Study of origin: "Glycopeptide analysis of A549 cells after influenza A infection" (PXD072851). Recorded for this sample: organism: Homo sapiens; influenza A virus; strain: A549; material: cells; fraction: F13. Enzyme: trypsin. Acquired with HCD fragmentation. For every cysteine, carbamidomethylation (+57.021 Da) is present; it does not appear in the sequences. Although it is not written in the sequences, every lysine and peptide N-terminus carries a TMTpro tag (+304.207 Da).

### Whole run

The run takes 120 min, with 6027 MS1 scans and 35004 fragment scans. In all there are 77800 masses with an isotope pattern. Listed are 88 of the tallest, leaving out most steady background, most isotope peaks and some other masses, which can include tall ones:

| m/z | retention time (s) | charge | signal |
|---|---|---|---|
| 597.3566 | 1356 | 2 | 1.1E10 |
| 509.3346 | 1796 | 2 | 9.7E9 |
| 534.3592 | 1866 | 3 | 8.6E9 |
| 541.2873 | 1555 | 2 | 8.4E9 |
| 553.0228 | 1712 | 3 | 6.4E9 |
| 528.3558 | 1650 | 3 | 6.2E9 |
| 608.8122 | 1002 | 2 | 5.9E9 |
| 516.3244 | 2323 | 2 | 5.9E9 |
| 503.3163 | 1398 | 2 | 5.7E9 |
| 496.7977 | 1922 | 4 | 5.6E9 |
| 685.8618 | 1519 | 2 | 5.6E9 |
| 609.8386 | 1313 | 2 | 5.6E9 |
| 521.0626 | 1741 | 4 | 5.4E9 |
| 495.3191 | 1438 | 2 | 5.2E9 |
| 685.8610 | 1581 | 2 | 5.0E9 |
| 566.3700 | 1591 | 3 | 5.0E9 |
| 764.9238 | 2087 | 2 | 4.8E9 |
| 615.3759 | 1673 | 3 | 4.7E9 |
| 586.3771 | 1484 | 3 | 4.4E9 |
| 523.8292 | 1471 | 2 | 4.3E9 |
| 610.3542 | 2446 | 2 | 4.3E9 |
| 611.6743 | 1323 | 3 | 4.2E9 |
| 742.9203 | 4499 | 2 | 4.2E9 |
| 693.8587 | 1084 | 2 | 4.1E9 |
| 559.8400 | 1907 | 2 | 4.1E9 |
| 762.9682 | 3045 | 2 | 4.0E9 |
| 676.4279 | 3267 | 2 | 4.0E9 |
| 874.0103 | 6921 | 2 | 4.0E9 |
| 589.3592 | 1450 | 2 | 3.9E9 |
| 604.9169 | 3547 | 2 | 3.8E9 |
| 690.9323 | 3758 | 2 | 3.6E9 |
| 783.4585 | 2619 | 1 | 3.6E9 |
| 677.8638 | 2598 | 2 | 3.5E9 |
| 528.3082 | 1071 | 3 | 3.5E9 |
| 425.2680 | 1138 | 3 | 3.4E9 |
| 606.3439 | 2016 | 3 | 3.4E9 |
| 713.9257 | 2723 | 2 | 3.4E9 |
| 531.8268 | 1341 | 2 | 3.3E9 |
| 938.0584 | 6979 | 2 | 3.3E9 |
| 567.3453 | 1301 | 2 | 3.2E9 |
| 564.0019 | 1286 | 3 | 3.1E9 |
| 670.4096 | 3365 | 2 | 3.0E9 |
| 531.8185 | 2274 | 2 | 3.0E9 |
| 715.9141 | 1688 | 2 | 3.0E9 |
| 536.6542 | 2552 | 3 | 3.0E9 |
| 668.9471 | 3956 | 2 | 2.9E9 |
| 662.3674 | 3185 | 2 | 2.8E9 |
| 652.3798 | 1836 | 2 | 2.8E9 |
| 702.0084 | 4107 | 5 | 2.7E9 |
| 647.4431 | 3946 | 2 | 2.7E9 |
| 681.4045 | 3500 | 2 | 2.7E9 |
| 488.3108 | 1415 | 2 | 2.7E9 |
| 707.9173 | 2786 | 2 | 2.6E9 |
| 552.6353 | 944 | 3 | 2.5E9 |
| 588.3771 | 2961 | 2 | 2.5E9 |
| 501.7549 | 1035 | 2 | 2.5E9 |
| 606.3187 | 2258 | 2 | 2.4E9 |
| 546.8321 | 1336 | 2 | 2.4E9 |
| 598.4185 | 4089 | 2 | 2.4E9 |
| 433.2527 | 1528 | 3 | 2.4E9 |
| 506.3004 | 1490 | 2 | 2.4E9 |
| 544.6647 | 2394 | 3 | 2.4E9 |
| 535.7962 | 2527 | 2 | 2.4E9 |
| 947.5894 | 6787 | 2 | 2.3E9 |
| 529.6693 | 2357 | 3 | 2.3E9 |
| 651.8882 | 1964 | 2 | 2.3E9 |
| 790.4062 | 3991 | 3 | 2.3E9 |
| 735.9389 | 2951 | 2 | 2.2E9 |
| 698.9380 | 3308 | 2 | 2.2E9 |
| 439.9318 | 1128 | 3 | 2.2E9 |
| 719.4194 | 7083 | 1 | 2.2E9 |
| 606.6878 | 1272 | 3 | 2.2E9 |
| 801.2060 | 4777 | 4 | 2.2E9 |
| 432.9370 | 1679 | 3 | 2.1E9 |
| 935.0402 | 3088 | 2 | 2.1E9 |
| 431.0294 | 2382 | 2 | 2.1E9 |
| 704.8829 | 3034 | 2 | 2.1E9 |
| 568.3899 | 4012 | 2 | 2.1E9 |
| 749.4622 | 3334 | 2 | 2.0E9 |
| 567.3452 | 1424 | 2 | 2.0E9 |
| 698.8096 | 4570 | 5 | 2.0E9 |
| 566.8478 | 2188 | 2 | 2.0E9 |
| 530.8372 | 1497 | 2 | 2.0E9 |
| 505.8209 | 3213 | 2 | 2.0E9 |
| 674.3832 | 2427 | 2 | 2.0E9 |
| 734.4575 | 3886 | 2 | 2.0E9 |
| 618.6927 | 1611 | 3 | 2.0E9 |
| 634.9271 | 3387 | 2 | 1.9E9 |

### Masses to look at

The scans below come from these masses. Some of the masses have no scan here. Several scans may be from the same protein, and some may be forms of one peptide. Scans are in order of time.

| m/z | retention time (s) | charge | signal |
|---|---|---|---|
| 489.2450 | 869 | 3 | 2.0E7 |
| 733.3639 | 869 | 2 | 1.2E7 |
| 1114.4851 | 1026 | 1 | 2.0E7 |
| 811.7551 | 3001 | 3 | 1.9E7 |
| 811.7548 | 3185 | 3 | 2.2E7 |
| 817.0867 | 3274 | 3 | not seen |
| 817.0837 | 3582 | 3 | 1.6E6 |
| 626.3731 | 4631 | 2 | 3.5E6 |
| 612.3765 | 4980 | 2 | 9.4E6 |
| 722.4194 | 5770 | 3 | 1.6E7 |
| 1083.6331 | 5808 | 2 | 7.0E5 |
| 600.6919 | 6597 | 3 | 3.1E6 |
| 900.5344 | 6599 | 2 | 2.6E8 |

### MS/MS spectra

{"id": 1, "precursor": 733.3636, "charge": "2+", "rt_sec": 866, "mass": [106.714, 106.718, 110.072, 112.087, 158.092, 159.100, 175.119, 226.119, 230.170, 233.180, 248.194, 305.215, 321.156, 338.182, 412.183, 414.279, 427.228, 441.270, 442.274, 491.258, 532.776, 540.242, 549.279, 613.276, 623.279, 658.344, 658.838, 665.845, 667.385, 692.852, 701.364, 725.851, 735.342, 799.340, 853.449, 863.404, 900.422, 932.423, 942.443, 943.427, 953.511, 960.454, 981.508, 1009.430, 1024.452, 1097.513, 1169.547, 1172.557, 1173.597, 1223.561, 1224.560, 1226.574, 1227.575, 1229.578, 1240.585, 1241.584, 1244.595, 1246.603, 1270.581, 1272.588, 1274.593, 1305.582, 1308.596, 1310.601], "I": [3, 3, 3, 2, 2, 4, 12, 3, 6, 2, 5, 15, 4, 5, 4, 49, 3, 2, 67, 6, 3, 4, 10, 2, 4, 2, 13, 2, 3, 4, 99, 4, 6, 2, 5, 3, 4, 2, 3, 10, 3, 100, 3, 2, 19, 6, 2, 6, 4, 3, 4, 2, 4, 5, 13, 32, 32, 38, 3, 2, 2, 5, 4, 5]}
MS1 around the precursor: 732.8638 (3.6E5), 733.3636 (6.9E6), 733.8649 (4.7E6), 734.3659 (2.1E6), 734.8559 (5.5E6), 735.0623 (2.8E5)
Annotated peaks:
175.119,y1 +R
338.182,y2 +Y
613.276,y4 +QM(+15.99)
799.340,y6 +GE
1024.452,y8 +PQ
442.274,b1 +H
667.385,b3 +PQ
853.449,b5 +GE
427.228,b5(2+)
981.508,b6 +Q
491.258,b6(2+)
158.092,y1-17
321.156,y2-17
549.279,y4-64
735.342,y6-64
863.404,y7-64
960.454,y8-64
414.279,a1
953.511,a6
701.364,precursor-64(2+)
412.183,int. PQGE
540.242,int. PQGEQ
110.072,imm(H)
112.087,imm(R-17)
305.215,whole tag
Matches:
1) HPQGEQM(+15.99)YR (confidence 0.99)
From: Plectin (PLEC, Q15149)

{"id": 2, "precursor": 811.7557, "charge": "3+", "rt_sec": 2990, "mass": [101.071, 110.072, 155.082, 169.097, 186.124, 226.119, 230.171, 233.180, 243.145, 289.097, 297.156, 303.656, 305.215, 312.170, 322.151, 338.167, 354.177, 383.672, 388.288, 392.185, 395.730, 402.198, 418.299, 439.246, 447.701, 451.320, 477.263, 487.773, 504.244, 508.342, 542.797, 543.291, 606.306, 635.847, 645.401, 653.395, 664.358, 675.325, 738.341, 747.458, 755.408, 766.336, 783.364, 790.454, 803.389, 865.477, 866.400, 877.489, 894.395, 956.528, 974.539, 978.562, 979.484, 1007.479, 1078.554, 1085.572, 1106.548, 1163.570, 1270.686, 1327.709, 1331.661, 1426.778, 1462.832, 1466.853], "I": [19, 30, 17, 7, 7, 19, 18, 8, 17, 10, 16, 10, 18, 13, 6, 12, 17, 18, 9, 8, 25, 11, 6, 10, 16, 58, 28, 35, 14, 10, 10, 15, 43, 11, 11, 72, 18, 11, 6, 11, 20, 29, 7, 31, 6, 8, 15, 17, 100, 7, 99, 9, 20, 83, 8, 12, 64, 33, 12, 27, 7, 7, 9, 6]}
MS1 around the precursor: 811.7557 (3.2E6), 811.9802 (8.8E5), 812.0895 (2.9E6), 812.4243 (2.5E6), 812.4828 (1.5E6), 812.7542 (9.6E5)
Annotated peaks:
451.320,y1 +K
653.395,y2 +W(+15.99)
790.454,y3 +H
395.730,y3(2+)
877.489,y4 +S
439.246,y4(2+)
974.539,y5 +P
487.773,y5(2+)
1270.686,y8 +PAQ
635.847,y8(2+)
1327.709,y9 +G
664.358,y9(2+)
1426.778,y10 +V
477.263,b2 +GD
606.306,b3 +E
766.336,b4 +C
894.395,b5 +Q
1007.479,b6 +L
1106.548,b7 +V
1163.570,b8 +G
1331.661,b10 +PA
956.528,y5-18
1085.572,y6-17
542.797,y6-18(2+)
543.291,y6-17(2+)
738.341,a4
866.400,a5
979.484,a6
1078.554,a7
155.082,int. GP
169.097,int. PA
226.119,int. QP
289.097,int. CQ
297.156,int. PAQ
322.151,int. PSH
354.177,int. GPAQ
101.071,imm(Q)
110.072,imm(H)
305.215,whole tag
Matches:
1) GDECQLVGPAQPSHW(+15.99)K (confidence 0.90)
From: Plectin (PLEC, Q15149)

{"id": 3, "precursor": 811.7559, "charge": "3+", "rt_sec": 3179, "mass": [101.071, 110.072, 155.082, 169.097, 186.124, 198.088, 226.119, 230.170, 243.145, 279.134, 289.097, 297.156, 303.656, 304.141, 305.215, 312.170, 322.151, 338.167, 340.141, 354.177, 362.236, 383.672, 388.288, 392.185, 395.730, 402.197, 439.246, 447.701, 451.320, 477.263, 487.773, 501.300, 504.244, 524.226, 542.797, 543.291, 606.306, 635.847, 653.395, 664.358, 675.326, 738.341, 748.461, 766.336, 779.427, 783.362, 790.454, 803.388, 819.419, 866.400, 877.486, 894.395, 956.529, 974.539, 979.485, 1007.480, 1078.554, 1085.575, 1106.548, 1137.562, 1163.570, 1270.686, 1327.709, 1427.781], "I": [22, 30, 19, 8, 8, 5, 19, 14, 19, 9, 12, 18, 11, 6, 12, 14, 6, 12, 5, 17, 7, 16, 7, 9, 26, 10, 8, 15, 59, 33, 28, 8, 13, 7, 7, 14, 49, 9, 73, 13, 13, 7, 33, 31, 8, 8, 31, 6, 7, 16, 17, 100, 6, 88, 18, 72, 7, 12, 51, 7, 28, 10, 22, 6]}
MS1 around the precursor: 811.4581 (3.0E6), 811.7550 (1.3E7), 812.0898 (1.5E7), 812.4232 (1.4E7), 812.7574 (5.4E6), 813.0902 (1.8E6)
Same precursor as scan 2, but 3 min later. Shared peaks include that scan's y4, y4(2+), y5, y5(2+), y8, y8(2+), y9 and y9(2+).
Annotated peaks:
451.320,y1 +K
653.395,y2 +W(+15.99)
790.454,y3 +H
395.730,y3(2+)
877.486,y4 +S
439.246,y4(2+)
974.539,y5 +P
487.773,y5(2+)
1270.686,y8 +PAQ
635.847,y8(2+)
1327.709,y9 +G
664.358,y9(2+)
362.236,b1 +G
477.263,b2 +D
606.306,b3 +E
766.336,b4 +C
894.395,b5 +Q
1007.480,b6 +L
1106.548,b7 +V
1163.570,b8 +G
956.529,y5-18
1085.575,y6-17
542.797,y6-18(2+)
543.291,y6-17(2+)
738.341,a4
866.400,a5
979.485,a6
1078.554,a7
155.082,int. GP
169.097,int. PA
226.119,int. QP
289.097,int. CQ
297.156,int. PAQ
304.141,int. PSH-18
322.151,int. PSH
340.141,int. HW(+15.99)
354.177,int. GPAQ
524.226,int. PSHW(+15.99)
101.071,imm(Q)
110.072,imm(H)
305.215,whole tag
Matches:
1) GDECQLVGPAQPSHW(+15.99)K (confidence 0.90)
From: Plectin (PLEC, Q15149)

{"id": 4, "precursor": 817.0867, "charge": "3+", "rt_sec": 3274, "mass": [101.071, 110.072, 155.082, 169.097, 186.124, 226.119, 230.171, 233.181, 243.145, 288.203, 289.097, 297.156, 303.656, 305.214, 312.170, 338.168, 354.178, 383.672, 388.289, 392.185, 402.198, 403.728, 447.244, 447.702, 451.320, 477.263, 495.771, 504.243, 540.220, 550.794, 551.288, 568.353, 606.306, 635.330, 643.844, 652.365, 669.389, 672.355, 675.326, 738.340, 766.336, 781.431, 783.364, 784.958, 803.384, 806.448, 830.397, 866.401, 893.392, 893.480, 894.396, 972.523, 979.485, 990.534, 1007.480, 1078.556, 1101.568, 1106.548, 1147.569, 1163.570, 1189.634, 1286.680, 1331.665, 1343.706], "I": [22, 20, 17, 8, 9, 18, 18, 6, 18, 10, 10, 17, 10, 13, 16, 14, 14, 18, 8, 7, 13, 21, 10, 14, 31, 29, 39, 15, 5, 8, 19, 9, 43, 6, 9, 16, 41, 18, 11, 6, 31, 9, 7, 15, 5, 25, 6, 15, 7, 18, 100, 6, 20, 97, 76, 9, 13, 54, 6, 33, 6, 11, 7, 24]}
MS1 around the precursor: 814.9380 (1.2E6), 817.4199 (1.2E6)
Against scan 3, this peptide measures about 15.99 Da heavier. Recurring here: scan 3's b2, b3, b4, b5, b6, b7, b8 and y1. Shifted by that mass, divided by the ion's charge: that scan's y2 to 669.389, y3 to 806.448, y3(2+) to 403.728, y4 to 893.480, y4(2+) to 447.244.
Annotated peaks:
451.320,y1 +K
669.389,y2 +W(+31.99)
806.448,y3 +H
403.728,y3(2+)
893.480,y4 +S
447.244,y4(2+)
990.534,y5 +P
495.771,y5(2+)
1189.634,y7 +AQ
1286.680,y8 +P
643.844,y8(2+)
1343.706,y9 +G
672.355,y9(2+)
477.263,b2 +GD
606.306,b3 +E
766.336,b4 +C
894.396,b5 +Q
1007.480,b6 +L
1106.548,b7 +V
1163.570,b8 +G
1331.665,b10 +PA
652.365,y2-17
972.523,y5-18
1101.568,y6-17
550.794,y6-18(2+)
551.288,y6-17(2+)
635.330,y8-17(2+)
738.340,a4
866.401,a5
979.485,a6
1078.556,a7
155.082,int. GP
169.097,int. PA
226.119,int. QP
289.097,int. CQ
297.156,int. PAQ
354.178,int. GPAQ
540.220,int. PSHW(+31.99)
101.071,imm(Q)
110.072,imm(H)
305.214,whole tag
Matches:
1) GDECQLVGPAQPSHW(+31.99)K (confidence 0.90)
From: Plectin (PLEC, Q15149)

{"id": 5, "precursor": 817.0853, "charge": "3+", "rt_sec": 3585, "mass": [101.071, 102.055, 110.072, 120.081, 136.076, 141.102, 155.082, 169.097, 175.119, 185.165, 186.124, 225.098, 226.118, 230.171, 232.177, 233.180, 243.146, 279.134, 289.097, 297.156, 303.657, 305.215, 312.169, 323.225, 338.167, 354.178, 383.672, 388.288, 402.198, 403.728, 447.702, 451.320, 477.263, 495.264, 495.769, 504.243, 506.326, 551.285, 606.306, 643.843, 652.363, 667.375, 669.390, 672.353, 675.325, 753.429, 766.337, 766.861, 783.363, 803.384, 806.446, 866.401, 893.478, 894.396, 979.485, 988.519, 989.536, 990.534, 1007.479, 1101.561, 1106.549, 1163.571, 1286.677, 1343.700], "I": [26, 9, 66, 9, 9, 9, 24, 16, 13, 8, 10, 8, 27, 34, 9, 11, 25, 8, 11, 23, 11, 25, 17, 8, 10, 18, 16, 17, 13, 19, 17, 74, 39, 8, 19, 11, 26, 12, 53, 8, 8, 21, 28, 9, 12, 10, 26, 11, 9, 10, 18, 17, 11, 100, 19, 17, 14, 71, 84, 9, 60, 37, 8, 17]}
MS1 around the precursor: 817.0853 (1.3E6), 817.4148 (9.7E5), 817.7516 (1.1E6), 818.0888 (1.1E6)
The same precursor as scan 4, but 5 min later. The peaks in common include scan 4's y3(2+), y4, y5, y5(2+), y8, y8(2+), y9 and y9(2+).
Annotated peaks:
451.320,y1 +K
669.390,y2 +W(+31.99)
806.446,y3 +H
403.728,y3(2+)
893.478,y4 +S
990.534,y5 +P
495.769,y5(2+)
1286.677,y8 +PAQ
643.843,y8(2+)
1343.700,y9 +G
672.353,y9(2+)
477.263,b2 +GD
606.306,b3 +E
766.337,b4 +C
894.396,b5 +Q
1007.479,b6 +L
1106.549,b7 +V
1163.571,b8 +G
652.363,y2-17
1101.561,y6-17
551.285,y6-17(2+)
866.401,a5
979.485,a6
141.102,int. PA-28
155.082,int. GP
169.097,int. PA
225.098,int. SH
226.118,int. QP
289.097,int. CQ
297.156,int. PAQ
354.178,int. GPAQ
101.071,imm(Q)
102.055,imm(E)
110.072,imm(H)
305.215,whole tag
Matches:
1) GDECQLVGPAQPSHW(+31.99)K (confidence 0.90)
From: Plectin (PLEC, Q15149)

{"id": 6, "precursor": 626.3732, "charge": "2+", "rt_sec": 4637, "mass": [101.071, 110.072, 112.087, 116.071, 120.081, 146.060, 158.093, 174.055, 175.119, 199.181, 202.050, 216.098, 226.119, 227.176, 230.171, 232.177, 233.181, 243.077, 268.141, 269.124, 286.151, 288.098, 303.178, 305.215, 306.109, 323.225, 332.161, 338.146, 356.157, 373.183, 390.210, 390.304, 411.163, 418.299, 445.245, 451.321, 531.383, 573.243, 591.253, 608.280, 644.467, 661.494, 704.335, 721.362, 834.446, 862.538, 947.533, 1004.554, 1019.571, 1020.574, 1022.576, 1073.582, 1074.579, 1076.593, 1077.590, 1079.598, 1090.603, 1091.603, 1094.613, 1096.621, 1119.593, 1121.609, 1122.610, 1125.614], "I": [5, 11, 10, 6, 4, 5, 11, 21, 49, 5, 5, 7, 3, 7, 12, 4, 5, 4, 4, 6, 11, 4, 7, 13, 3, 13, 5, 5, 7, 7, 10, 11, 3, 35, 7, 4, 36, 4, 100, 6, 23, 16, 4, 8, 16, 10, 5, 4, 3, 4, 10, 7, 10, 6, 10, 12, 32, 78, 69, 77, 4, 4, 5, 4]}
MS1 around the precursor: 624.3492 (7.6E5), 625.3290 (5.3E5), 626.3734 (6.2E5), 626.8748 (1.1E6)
Annotated peaks:
175.119,y1 +R
303.178,y2 +Q
390.210,y3 +S
608.280,y4 +W(+31.99)
721.362,y5 +L
834.446,y6 +L
418.299,b1 +L
531.383,b2 +L
644.467,b3 +L
862.538,b4 +W(+31.99)
158.093,y1-17
286.151,y2-17
373.183,y3-17
591.253,y4-17
704.335,y5-17
390.304,a1
445.245,int. LLW(+31.99)
101.071,imm(Q)
112.087,imm(R-17)
305.215,whole tag
Matches:
1) LLLW(+31.99)SQR (confidence 0.90)
From: Plectin (PLEC, Q15149)

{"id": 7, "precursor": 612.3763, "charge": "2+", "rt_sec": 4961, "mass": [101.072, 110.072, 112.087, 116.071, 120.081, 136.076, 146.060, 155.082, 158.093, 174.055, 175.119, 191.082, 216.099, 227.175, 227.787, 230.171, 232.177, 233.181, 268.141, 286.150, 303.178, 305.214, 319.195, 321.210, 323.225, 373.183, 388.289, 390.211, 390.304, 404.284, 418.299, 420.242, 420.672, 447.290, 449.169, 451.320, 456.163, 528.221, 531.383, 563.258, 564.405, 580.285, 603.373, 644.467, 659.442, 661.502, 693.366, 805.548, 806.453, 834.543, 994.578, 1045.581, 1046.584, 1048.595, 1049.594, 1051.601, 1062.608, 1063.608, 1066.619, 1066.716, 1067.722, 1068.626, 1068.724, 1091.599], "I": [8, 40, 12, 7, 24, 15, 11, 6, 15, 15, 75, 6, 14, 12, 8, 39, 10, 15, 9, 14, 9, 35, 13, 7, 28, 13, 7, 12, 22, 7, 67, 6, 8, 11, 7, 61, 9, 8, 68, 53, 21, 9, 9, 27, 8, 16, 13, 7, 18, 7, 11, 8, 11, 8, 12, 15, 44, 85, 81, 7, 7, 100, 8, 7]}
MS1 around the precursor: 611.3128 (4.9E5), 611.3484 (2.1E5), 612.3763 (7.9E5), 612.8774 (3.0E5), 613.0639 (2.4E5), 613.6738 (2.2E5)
Relative to scan 6, the neutral mass is about 27.99 Da lighter. Recurring here: scan 6's b1, b2, b3, y1, y2 and y3. Shifted by that mass: scan 6's b4 to 834.543, y4 to 580.285, y5 to 693.366, y6 to 806.453.
Annotated peaks:
175.119,y1 +R
303.178,y2 +Q
390.211,y3 +S
580.285,y4 +W(+3.99)
693.366,y5 +L
806.453,y6 +L
418.299,b1 +L
531.383,b2 +L
644.467,b3 +L
834.543,b4 +W(+3.99)
158.093,y1-17
286.150,y2-17
373.183,y3-17
563.258,y4-17
390.304,a1
603.373,precursor-18(2+)
101.072,imm(Q)
112.087,imm(R-17)
305.214,whole tag
Matches:
1) LLLW(+3.99)SQR (confidence 0.90)
From: Plectin (PLEC, Q15149)

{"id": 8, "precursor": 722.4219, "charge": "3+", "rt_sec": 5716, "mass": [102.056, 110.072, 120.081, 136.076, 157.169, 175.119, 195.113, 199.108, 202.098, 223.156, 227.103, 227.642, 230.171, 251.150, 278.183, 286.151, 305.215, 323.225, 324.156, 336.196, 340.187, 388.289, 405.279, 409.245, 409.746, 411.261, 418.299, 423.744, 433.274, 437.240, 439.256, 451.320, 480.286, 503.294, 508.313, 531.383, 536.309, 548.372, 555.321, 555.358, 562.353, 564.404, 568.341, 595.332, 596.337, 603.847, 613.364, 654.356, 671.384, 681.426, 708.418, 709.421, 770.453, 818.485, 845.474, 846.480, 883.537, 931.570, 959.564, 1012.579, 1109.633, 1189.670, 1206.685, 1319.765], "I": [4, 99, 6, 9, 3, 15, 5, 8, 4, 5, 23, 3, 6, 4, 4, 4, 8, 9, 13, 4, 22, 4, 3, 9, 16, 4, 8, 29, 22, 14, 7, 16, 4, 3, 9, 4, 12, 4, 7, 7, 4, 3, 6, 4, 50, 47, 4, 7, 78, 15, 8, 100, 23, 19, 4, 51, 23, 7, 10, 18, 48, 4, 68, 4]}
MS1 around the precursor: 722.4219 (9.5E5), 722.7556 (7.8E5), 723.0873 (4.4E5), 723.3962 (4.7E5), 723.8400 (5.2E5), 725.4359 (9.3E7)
Annotated peaks:
175.119,y1 +R
503.294,y4 +SLQ
671.384,y6 +PA
336.196,y6(2+)
770.453,y7 +V
883.537,y8 +I
1012.579,y9 +E
1109.633,y10 +P
555.321,y10(2+)
1206.685,y11 +P
603.847,y11(2+)
1319.765,y12 +L
433.274,b1 +Q
596.337,b2 +Y
709.421,b3 +L
846.480,b4 +H
423.744,b4(2+)
959.564,b5 +L
480.286,b5(2+)
286.151,y2-17
654.356,y6-17
595.332,y11-17(2+)
405.279,a1
568.341,a2
681.426,a3
818.485,a4
931.570,a5
195.113,int. PP
199.108,int. PE-28
223.156,int. LH-28
227.103,int. PE
251.150,int. LH
324.156,int. PPE
340.187,int. PEI
437.240,int. LPPE
439.256,int. PEIV
536.309,int. PPEIV
102.056,imm(E)
110.072,imm(H)
136.076,imm(Y)
305.215,whole tag
Matches:
1) QYLHLPPEIVPASLQR (confidence 0.99)
From: Plectin (PLEC, Q15149)

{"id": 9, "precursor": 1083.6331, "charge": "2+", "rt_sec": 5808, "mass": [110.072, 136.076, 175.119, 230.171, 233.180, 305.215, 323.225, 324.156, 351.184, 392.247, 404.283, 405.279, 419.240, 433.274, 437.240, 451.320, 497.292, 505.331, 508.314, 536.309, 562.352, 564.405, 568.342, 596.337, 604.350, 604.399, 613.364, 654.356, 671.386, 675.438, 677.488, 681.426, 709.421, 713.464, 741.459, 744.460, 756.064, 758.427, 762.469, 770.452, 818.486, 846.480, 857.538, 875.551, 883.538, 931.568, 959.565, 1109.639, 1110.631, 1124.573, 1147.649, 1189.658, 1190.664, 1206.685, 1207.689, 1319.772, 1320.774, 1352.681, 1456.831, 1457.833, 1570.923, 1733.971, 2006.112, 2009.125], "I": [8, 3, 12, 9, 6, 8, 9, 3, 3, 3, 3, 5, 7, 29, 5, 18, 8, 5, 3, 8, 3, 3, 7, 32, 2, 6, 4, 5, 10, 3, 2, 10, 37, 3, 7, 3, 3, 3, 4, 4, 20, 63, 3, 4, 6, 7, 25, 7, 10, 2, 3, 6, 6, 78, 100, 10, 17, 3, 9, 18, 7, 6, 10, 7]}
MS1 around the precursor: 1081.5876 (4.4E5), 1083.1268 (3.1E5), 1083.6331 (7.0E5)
Annotated peaks:
175.119,y1 +R
671.386,y6
770.452,y7 +V
883.538,y8 +I
1109.639,y10 +PE
1206.685,y11 +P
1319.772,y12 +L
1456.831,y13 +H
433.274,b1 +Q
596.337,b2 +Y
709.421,b3 +L
846.480,b4 +H
959.565,b5 +L
654.356,y6-17
1189.658,y11-17
405.279,a1
568.342,a2
681.426,a3
818.486,a4
931.568,a5
324.156,int. PPE
437.240,int. LPPE
536.309,int. PPEIV
110.072,imm(H)
136.076,imm(Y)
305.215,whole tag
1190.664,y11-17 iso1
1207.689,y11 iso1
1320.774,y12 iso1
1457.833,y13 iso1
Matches:
1) QYLHLPPEIVPASLQR with an M+1 precursor (confidence 0.90)
From: Plectin (PLEC, Q15149)

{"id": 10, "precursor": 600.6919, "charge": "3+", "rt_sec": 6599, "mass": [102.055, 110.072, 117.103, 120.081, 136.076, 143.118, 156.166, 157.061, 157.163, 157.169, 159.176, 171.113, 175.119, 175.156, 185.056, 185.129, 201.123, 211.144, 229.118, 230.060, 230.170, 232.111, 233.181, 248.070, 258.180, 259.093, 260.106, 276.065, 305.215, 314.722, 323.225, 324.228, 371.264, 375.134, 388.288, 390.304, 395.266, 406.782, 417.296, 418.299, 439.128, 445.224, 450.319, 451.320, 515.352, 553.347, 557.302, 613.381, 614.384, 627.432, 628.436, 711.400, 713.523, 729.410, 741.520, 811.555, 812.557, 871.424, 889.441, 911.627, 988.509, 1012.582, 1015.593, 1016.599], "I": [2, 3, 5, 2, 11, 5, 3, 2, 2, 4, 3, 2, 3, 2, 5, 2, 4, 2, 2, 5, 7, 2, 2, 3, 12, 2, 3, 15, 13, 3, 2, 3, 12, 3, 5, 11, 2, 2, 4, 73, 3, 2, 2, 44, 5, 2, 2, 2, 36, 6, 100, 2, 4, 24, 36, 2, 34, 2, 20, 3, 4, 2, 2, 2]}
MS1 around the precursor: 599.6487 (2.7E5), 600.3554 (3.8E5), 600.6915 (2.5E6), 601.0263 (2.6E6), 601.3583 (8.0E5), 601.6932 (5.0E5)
Annotated peaks:
451.320,y1 +K
614.384,y2 +Y
729.410,y3 +D
889.441,y4 +C
445.224,y4(2+)
988.509,y5 +V
418.299,b1 +L
515.352,b2 +P
628.436,b3 +L
741.520,b4 +L
812.557,b5 +A
911.627,b6 +V
711.400,y3-18
871.424,y4-18
390.304,a1
713.523,a4
143.118,int. AV-28
171.113,int. AV
185.129,int. LA
211.144,int. PL
232.111,int. VC-28
248.070,int. CD-28
260.106,int. VC
276.065,int. CD
324.228,int. PLL
375.134,int. VCD
395.266,int. PLLA
439.128,int. CDY
136.076,imm(Y)
305.215,whole tag
Matches:
1) LPLLAVCDYK (confidence 0.99)
From: Plectin (PLEC, Q15149)

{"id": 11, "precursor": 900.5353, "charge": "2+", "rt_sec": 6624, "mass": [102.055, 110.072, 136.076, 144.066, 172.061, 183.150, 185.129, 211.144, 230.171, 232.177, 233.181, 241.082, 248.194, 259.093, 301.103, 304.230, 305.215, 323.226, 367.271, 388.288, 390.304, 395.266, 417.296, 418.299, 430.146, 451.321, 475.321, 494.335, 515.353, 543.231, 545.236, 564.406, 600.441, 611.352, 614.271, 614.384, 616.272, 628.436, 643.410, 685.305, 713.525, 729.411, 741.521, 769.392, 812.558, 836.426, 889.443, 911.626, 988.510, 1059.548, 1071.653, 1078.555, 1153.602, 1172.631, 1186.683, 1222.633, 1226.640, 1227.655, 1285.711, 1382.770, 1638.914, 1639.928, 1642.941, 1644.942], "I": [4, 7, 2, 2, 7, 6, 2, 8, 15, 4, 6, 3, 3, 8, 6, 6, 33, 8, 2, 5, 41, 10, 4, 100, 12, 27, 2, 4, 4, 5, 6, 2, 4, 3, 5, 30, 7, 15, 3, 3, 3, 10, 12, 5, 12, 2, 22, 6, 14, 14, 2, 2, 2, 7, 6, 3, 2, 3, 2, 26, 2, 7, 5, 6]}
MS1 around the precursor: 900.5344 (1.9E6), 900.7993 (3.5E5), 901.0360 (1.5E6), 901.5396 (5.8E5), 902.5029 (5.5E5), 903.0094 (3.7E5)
Same neutral mass as scan 10, in a different charge state and at about the same time. The peaks in common include scan 10's b4, b5, b6, y1, y2, y3, y4 and y5.
Annotated peaks:
451.321,y1 +K
614.384,y2 +Y
729.411,y3 +D
889.443,y4 +C
988.510,y5 +V
1059.548,y6 +A
1172.631,y7 +L
1285.711,y8 +L
1382.770,y9 +P
418.299,b1 +L
515.353,b2 +P
628.436,b3 +L
741.521,b4 +L
812.558,b5 +A
911.626,b6 +V
1071.653,b7 +C
1186.683,b8 +D
390.304,a1
600.441,a3
713.525,a4
183.150,int. PL-28
185.129,int. LA
211.144,int. PL
395.266,int. PLLA
494.335,int. PLLAV
136.076,imm(Y)
305.215,whole tag
Matches:
1) LPLLAVCDYK (confidence 0.99)
From: Plectin (PLEC, Q15149)

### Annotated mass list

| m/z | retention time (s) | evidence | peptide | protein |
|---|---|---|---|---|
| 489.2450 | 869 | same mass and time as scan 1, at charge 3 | HPQGEQM(+15.99)YR | PLEC |
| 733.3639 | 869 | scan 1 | HPQGEQM(+15.99)YR | PLEC |
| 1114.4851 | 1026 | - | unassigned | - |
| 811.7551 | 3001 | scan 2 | GDECQLVGPAQPSHW(+15.99)K | PLEC |
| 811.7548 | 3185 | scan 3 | GDECQLVGPAQPSHW(+15.99)K | PLEC |
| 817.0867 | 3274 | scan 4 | GDECQLVGPAQPSHW(+31.99)K | PLEC |
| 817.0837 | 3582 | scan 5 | GDECQLVGPAQPSHW(+31.99)K | PLEC |
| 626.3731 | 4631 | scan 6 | LLLW(+31.99)SQR | PLEC |
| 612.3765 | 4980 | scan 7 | LLLW(+3.99)SQR | PLEC |
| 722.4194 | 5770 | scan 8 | QYLHLPPEIVPASLQR | PLEC |
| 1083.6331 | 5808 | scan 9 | QYLHLPPEIVPASLQR with an M+1 precursor | PLEC |
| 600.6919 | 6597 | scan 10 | LPLLAVCDYK | PLEC |
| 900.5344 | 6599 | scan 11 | LPLLAVCDYK | PLEC |

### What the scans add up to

- Scans 1, 2, 3, 4, 5, 6, 7, 8, 9, 10 and 11: 5 peptides of Plectin (PLEC, Q15149). These scans cover residues 84-99, 301-307, 601-609, 944-953 and 962-977 of its 4684 residues.